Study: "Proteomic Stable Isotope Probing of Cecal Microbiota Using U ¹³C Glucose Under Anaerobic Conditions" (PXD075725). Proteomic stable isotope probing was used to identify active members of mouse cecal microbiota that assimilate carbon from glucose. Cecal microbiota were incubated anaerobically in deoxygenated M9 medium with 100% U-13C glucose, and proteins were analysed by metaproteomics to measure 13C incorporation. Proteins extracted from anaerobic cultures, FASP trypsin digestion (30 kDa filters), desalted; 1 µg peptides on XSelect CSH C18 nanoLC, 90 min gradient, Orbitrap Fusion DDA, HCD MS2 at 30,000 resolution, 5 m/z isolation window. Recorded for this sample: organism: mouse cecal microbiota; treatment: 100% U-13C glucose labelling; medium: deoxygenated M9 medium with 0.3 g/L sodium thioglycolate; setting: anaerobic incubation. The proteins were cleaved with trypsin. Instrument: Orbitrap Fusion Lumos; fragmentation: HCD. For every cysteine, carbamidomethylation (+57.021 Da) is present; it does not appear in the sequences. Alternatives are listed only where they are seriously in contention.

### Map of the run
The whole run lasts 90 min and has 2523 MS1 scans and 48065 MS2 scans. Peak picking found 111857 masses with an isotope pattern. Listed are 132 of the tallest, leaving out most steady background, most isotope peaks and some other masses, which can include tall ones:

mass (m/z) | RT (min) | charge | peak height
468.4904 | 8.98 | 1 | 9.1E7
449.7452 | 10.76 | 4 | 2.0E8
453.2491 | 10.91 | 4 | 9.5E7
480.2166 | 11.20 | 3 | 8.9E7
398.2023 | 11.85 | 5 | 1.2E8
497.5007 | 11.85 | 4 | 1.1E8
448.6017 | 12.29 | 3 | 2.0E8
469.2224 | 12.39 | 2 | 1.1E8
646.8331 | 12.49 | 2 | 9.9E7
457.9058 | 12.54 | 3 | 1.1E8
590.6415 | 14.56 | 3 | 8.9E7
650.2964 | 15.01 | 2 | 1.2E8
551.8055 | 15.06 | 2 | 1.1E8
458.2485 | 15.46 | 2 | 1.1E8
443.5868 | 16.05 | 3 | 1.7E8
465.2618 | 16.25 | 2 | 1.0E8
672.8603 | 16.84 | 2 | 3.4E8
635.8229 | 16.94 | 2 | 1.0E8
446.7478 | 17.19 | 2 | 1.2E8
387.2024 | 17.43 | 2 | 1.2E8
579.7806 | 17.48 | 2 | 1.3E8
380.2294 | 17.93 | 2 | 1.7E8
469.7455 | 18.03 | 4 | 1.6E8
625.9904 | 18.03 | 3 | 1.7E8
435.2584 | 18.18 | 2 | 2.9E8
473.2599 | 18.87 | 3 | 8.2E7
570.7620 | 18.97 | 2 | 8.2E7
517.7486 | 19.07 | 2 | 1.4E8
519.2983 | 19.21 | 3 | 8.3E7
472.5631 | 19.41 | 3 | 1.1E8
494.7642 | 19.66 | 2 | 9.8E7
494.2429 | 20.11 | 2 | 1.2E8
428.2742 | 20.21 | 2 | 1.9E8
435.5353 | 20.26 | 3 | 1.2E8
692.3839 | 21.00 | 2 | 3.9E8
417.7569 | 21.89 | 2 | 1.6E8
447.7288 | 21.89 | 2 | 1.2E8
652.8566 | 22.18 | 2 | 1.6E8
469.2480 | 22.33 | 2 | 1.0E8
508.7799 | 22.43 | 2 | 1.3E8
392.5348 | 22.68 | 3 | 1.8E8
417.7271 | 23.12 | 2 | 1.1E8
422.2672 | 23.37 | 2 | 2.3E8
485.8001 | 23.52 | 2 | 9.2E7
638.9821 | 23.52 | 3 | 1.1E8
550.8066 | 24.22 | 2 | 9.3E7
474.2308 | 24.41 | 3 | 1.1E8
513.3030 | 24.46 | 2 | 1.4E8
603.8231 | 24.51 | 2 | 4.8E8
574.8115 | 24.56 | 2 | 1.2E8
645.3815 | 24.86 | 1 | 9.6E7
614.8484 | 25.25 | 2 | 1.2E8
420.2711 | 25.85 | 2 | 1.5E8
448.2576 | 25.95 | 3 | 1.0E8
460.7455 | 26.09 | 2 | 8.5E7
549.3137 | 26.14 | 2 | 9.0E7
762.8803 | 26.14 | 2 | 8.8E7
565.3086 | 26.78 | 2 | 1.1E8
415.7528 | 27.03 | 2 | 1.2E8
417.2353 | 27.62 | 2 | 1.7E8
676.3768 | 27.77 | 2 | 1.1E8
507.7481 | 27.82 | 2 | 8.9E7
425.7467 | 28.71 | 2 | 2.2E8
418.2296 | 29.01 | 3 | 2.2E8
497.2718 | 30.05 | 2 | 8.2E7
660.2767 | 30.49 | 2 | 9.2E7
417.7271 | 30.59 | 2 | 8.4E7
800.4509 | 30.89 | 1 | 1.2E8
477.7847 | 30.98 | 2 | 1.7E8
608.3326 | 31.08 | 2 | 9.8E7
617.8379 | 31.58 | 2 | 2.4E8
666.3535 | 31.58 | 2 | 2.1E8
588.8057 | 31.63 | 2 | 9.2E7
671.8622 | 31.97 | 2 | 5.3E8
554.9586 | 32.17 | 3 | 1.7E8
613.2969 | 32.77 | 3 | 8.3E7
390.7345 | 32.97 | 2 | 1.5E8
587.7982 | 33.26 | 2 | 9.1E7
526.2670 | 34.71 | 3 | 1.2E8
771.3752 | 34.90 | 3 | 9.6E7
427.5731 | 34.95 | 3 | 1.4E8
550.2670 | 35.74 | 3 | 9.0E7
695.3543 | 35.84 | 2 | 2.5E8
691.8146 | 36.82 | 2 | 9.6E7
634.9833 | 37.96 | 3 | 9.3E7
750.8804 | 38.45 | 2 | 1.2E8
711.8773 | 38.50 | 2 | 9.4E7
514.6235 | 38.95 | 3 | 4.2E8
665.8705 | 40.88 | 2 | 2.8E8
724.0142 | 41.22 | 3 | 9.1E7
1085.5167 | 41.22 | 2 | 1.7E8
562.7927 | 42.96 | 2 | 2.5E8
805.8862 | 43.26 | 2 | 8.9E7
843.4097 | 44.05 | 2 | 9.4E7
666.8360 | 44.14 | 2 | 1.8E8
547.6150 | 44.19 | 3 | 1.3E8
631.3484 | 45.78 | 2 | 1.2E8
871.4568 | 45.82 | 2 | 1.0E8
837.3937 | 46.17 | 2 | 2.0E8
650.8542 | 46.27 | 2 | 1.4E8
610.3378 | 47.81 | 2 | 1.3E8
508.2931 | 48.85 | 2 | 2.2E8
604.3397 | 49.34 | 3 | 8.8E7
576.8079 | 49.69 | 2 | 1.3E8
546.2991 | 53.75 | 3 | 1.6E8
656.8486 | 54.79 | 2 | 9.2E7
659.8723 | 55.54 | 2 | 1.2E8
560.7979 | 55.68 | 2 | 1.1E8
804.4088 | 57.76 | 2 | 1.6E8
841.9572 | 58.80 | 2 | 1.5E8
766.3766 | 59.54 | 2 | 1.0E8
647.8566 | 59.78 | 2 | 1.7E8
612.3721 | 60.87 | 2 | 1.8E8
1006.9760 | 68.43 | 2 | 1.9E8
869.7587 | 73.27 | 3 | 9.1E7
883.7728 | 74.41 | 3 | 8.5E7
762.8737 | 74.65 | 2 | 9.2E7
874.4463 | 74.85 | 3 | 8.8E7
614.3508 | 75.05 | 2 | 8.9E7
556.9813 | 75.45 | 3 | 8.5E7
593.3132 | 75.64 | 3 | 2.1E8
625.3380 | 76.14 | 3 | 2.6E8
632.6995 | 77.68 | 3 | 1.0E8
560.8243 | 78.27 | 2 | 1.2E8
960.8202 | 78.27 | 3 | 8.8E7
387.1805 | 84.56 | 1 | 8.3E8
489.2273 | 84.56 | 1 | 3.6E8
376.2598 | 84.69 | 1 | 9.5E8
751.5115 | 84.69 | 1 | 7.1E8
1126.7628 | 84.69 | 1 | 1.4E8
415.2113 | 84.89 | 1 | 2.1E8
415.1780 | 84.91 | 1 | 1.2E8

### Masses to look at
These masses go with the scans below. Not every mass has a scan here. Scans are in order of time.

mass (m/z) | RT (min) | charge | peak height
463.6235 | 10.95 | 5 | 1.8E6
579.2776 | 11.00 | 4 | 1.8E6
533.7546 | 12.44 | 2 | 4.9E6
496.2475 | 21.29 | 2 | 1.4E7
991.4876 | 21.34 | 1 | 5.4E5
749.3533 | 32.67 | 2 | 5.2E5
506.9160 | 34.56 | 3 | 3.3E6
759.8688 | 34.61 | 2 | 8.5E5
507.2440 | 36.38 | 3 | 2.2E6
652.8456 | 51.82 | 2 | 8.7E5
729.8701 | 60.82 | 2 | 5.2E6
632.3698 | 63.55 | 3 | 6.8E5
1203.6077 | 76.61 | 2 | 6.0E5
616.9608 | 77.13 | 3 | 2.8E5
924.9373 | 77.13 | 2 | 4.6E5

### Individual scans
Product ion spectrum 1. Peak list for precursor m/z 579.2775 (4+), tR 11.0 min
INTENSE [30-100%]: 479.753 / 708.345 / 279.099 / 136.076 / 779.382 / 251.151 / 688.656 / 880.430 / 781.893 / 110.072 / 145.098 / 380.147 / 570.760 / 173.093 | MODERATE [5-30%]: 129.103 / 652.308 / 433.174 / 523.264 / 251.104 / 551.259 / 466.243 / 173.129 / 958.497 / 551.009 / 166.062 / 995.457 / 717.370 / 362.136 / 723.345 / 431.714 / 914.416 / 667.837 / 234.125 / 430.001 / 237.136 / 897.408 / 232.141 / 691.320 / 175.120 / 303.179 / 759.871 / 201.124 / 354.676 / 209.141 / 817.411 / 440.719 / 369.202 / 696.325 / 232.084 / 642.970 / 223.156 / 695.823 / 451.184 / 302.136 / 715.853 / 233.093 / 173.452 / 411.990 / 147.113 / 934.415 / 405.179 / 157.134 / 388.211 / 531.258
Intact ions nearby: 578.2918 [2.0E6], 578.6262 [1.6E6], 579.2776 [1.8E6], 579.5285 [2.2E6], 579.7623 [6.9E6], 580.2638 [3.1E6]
Match: IHHVLTAHEQGACHAADGYAR
Estimated confidence: probable
Fragment assignments: 110.072 [imm H], 136.076 [imm Y], 175.120 [y1], 223.156 [a2], 251.151 [b2], 388.211 [b3], 466.243 [y4], 531.258 [b14³⁺], 551.009 [y20⁴⁺], 551.259 [y20⁴⁺ 13C], 642.970 [y18³⁺], 652.308 [y6], 688.656 [y19³⁺], 723.345 [y7], 914.416 [y17²⁺]

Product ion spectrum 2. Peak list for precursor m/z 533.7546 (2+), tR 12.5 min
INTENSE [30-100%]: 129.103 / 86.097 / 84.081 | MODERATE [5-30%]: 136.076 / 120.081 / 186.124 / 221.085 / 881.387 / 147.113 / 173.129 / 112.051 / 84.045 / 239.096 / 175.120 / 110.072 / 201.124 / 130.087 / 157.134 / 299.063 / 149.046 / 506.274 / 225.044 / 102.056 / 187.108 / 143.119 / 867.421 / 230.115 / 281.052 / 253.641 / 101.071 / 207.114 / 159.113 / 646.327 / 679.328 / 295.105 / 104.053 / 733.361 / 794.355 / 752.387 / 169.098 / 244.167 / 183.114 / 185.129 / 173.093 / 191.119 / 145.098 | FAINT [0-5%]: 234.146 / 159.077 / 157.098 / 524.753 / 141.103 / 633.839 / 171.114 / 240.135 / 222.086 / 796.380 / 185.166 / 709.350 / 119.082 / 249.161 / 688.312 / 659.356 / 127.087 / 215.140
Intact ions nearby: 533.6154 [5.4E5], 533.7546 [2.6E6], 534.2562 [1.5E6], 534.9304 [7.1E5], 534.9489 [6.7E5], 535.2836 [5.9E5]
Match: GKSDMEIMR
Estimated confidence: secure
Fragment assignments: 84.045 [imm E-H2O], 84.081 [imm K-NH3], 86.097 [imm L/I], 102.056 [imm E], 104.053 [imm M], 169.098 [b2-NH3], 175.120 [y1], 186.124 [b2], 524.753 [parent-H2O²⁺], 679.328 [y5], 794.355 [y6], 881.387 [y7]

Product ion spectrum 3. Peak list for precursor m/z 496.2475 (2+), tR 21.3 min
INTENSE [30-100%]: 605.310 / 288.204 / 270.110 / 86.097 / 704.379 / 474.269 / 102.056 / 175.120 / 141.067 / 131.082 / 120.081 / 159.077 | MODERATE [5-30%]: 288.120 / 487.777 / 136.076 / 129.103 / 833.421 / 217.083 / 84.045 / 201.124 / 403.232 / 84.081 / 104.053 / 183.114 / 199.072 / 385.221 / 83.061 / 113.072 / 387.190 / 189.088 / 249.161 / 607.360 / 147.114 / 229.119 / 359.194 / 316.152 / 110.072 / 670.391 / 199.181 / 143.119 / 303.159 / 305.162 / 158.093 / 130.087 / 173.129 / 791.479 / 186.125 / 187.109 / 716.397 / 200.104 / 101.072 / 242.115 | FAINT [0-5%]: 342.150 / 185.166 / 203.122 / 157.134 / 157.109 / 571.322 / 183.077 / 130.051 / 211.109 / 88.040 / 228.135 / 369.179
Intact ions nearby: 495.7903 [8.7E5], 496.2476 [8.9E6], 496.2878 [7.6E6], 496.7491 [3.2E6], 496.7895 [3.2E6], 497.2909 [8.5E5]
Match: ASEVMADLR
Estimated confidence: secure
Fragment assignments: 84.045 [imm E-H2O], 86.097 [imm L/I], 88.040 [imm D], 102.056 [imm E], 104.053 [imm M], 131.082 [a2], 141.067 [b2-H2O], 157.109 [y1-H2O], 158.093 [y1-NH3], 159.077 [b2], 175.120 [y1], 189.088 [internal SE-CO], 199.072 [internal SE-H2O], 201.124 [internal EV-CO], 211.109 [internal EV-H2O], 217.083 [internal SE], 229.119 [internal EV], 270.110 [b3-H2O], 288.120 [b3], 288.204 [y2], 303.159 [y5²⁺], 316.152 [internal SEV], 359.194 [a4], 369.179 [b4-H2O], 385.221 [y3-H2O], 387.190 [b4], 403.232 [y3], 474.269 [y4], 605.310 [y5], 704.379 [y6], 833.421 [y7]

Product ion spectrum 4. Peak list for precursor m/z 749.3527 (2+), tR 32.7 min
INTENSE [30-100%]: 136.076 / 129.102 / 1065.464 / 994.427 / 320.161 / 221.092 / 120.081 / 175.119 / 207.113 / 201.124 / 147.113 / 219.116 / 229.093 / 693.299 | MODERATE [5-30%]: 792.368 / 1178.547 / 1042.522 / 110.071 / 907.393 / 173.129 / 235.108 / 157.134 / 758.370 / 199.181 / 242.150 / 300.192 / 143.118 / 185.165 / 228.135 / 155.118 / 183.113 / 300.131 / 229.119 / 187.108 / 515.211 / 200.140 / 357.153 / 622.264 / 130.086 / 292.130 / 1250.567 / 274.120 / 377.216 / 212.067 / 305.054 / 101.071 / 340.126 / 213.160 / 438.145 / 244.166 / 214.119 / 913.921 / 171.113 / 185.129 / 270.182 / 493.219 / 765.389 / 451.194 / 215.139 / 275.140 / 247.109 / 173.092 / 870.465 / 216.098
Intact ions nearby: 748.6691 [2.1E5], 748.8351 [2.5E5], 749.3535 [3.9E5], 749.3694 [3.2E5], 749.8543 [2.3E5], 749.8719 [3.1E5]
Match: YGVLASDVAECTGR
Estimated confidence: secure
Fragment assignments: 136.076 [imm Y], 175.119 [y1], 221.092 [b2], 270.182 [internal GVL], 320.161 [b3], 493.219 [y4], 622.264 [y5], 693.299 [y6], 792.368 [y7], 907.393 [y8], 994.427 [y9], 1065.464 [y10], 1178.547 [y11]

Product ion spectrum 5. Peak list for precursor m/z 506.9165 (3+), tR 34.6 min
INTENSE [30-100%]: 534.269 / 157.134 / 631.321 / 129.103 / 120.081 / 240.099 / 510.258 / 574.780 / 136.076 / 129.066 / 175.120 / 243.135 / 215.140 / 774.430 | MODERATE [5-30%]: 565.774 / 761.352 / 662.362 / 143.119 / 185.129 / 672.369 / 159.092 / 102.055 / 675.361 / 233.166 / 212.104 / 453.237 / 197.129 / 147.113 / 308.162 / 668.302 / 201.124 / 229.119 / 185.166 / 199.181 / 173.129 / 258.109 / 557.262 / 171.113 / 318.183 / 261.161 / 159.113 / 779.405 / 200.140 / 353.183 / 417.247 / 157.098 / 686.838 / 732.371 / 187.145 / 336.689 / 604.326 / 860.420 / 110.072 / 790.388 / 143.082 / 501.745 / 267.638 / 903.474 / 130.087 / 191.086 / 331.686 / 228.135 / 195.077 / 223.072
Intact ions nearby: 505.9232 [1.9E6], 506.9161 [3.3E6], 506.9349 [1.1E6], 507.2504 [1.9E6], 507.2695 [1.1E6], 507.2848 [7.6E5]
Match: EQLENGWKPFDR
Estimated confidence: secure
Fragment assignments: 102.055 [a1], 120.081 [imm F], 159.092 [imm W], 175.120 [y1], 215.140 [internal LE-CO], 240.099 [b2-H2O], 243.135 [internal LE], 258.109 [b2], 267.638 [y4²⁺], 331.686 [y5²⁺], 353.183 [b3-H2O], 453.237 [y7²⁺], 501.745 [y8-NH3²⁺], 510.258 [y8²⁺], 534.269 [y4], 565.774 [y9-H2O²⁺], 574.780 [y9²⁺], 631.321 [y10²⁺], 662.362 [y5], 686.838 [y11-NH3²⁺]

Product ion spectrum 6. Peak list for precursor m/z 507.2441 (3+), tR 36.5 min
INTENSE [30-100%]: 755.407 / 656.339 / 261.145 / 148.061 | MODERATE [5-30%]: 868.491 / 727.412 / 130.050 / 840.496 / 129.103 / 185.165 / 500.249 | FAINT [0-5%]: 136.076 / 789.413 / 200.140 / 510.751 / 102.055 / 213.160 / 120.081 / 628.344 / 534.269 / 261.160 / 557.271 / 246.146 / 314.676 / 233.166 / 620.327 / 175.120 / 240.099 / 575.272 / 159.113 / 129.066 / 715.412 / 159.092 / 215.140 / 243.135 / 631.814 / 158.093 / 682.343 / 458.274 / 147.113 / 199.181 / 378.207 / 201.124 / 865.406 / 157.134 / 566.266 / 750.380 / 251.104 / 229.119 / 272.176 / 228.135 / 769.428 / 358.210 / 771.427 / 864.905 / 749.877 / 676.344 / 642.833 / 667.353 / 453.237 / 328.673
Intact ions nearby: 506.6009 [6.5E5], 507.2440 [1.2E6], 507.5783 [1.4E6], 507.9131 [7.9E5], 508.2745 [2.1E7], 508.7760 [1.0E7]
Against scan 5, the neutral mass is about 0.98 Da heavier. Recurring here: that scan's y1, y4 and y7²⁺. Shifted by that mass, divided by the ion's charge: that scan's y8²⁺ to 510.751, y9²⁺ to 575.272, y10²⁺ to 631.814.
Match: EQLEN(+0.98)GWKPFDR
Estimated confidence: probable
Fragment assignments: 102.055 [a1], 120.081 [imm F], 158.093 [y1-NH3], 159.092 [imm W], 175.120 [y1], 240.099 [b2-H2O], 453.237 [y7²⁺], 510.751 [y8²⁺], 534.269 [y4], 566.266 [y9-H2O²⁺], 575.272 [y9²⁺], 631.814 [y10²⁺]

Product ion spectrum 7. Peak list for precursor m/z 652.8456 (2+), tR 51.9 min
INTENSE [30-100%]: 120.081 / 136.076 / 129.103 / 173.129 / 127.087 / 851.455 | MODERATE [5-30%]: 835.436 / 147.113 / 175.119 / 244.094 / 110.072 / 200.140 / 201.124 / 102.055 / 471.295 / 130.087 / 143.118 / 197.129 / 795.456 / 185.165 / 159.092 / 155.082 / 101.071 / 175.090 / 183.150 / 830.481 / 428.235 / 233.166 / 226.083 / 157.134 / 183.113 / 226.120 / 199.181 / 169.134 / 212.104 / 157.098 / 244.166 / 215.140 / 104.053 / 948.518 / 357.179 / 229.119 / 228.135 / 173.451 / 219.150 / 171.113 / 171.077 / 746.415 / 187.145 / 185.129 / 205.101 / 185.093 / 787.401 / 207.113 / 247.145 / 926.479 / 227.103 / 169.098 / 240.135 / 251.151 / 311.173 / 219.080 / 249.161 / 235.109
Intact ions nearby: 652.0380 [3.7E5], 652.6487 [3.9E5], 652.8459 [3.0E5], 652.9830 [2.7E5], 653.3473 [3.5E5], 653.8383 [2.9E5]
Match: ENLLGLEGQGFK
Estimated confidence: probable
Fragment assignments: 101.071 [imm Q], 102.055 [a1], 120.081 [imm F], 129.103 [y1-H2O], 130.087 [y1-NH3], 147.113 [y1], 226.083 [b2-H2O], 244.094 [b2], 357.179 [b3], 835.436 [y8], 948.518 [y9]

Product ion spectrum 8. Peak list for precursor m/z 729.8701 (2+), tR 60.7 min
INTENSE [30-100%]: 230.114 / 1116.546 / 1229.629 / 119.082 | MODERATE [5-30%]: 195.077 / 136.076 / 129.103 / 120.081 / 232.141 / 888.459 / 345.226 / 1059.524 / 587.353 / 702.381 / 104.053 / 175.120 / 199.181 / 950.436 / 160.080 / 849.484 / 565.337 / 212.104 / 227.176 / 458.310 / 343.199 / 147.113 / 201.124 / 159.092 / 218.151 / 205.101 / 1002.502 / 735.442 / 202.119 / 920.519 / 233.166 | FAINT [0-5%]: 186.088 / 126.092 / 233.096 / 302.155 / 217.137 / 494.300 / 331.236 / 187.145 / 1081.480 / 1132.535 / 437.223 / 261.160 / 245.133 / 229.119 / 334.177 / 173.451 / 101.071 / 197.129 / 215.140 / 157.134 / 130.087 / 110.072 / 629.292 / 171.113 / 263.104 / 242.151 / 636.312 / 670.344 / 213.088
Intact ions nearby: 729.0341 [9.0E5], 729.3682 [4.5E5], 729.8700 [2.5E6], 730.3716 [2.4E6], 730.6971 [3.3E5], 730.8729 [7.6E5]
Match: TQIGGNWDEILGR
Estimated confidence: secure
Fragment assignments: 101.071 [imm Q], 159.092 [imm W], 171.113 [internal IG], 175.120 [y1], 199.181 [internal IL-CO], 202.119 [a2], 212.104 [b2-H2O], 213.088 [b2-NH3], 227.176 [internal IL], 230.114 [b2], 232.141 [y2], 242.151 [internal QI], 343.199 [b3], 345.226 [y3], 458.310 [y4], 587.353 [y5], 670.344 [y12-H2O²⁺], 702.381 [y6], 888.459 [y7], 1002.502 [y8], 1059.524 [y9], 1116.546 [y10], 1229.629 [y11]

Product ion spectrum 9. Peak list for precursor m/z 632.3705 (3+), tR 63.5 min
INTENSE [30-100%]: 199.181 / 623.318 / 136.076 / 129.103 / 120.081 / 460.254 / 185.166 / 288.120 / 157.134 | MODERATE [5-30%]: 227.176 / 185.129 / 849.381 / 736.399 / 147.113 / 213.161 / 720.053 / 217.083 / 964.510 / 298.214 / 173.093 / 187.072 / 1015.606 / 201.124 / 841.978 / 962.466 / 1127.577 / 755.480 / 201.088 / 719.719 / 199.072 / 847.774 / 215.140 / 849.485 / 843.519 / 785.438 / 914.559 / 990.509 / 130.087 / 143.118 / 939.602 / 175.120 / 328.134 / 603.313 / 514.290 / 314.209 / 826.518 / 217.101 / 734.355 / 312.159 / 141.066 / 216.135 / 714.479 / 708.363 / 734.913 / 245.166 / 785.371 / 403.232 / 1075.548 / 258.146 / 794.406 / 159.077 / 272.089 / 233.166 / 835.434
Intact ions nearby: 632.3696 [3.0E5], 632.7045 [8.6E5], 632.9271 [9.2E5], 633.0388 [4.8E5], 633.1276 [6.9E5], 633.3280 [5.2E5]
Match: IVITGSDGNVLAPLLEKR
Estimated confidence: probable
Fragment assignments: 175.120 [y1], 185.166 [a2], 213.161 [b2], 734.913 [y14²⁺], 755.480 [y6], 785.438 [y15²⁺], 826.518 [y7], 841.978 [y16²⁺], 939.602 [y8]

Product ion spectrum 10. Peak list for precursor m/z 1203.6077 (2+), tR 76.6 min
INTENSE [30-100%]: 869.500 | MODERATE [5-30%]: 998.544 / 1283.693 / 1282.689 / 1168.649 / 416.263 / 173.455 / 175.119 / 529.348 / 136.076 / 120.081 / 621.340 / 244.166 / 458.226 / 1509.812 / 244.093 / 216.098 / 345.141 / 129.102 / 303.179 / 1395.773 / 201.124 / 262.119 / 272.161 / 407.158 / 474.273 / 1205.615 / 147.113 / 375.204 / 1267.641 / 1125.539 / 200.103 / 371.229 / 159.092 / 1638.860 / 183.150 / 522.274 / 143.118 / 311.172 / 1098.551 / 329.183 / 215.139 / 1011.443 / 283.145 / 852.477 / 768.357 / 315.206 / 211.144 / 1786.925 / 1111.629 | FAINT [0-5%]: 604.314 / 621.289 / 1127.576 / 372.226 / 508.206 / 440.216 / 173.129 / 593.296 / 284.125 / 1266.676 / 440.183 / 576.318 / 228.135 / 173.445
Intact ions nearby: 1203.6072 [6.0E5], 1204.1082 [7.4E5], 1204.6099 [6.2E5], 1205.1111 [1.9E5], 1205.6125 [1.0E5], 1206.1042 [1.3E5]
Match: ITNEYFENLNGLEPGWILQR
Estimated confidence: secure
Fragment assignments: 120.081 [imm F], 136.076 [imm Y], 159.092 [imm W], 175.119 [y1], 215.139 [b2], 216.098 [internal TN], 228.135 [internal NL], 244.093 [internal NE], 284.125 [internal EPG], 303.179 [y2], 311.172 [b3-H2O], 329.183 [b3], 345.141 [internal TNE], 407.158 [internal NEY], 416.263 [y3], 440.183 [internal EYF], 440.216 [b4-H2O], 458.226 [b4], 508.206 [internal TNEY], 529.348 [y4], 576.318 [y10-NH3²⁺], 593.296 [a5], 621.289 [b5], 768.357 [b6], 852.477 [y7-NH3], 869.500 [y7], 998.544 [y8], 1011.443 [b8], 1111.629 [y9], 1168.649 [y10], 1282.689 [y11], 1283.693 [y11 13C], 1395.773 [y12], 1509.812 [y13], 1638.860 [y14]

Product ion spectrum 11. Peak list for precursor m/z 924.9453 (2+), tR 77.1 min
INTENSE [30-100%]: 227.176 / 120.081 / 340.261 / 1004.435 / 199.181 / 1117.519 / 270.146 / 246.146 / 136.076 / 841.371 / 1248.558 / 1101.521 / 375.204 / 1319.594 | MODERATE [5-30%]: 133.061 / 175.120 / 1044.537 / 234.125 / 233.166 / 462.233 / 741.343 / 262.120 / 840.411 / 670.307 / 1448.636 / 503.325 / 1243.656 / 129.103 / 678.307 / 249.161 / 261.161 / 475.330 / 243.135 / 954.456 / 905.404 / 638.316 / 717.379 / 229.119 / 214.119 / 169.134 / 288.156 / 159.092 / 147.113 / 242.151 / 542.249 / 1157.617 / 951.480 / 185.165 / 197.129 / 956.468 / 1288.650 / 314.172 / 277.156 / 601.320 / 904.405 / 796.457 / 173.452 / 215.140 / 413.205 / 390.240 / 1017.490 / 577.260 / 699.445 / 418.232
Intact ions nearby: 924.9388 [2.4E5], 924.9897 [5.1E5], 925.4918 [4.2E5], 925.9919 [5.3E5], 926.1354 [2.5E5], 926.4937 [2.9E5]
Match: TSVLEAMLYYTDATDR
Estimated confidence: probable
Fragment assignments: 136.076 [imm Y], 175.120 [y1], 270.146 [b3-H2O], 288.156 [b3], 314.172 [internal LEA], 462.233 [y4], 577.260 [y5], 601.320 [b6], 678.307 [y6], 841.371 [y7], 1004.435 [y8], 1117.519 [y9], 1248.558 [y10], 1319.594 [y11], 1448.636 [y12]

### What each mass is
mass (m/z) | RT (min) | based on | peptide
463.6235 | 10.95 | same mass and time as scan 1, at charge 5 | IHHVLTAHEQGACHAADGYAR
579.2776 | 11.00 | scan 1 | IHHVLTAHEQGACHAADGYAR
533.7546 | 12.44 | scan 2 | GKSDMEIMR
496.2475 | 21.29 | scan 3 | ASEVMADLR
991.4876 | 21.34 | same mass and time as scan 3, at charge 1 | ASEVMADLR
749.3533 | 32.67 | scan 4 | YGVLASDVAECTGR
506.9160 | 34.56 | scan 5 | EQLENGWKPFDR
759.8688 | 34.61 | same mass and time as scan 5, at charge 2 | EQLENGWKPFDR
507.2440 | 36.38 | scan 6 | EQLEN(+0.98)GWKPFDR
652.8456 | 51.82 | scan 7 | ENLLGLEGQGFK
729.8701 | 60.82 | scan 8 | TQIGGNWDEILGR
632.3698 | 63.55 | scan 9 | IVITGSDGNVLAPLLEKR
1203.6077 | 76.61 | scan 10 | ITNEYFENLNGLEPGWILQR
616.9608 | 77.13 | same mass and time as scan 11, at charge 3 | TSVLEAMLYYTDATDR
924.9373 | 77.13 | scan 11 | TSVLEAMLYYTDATDR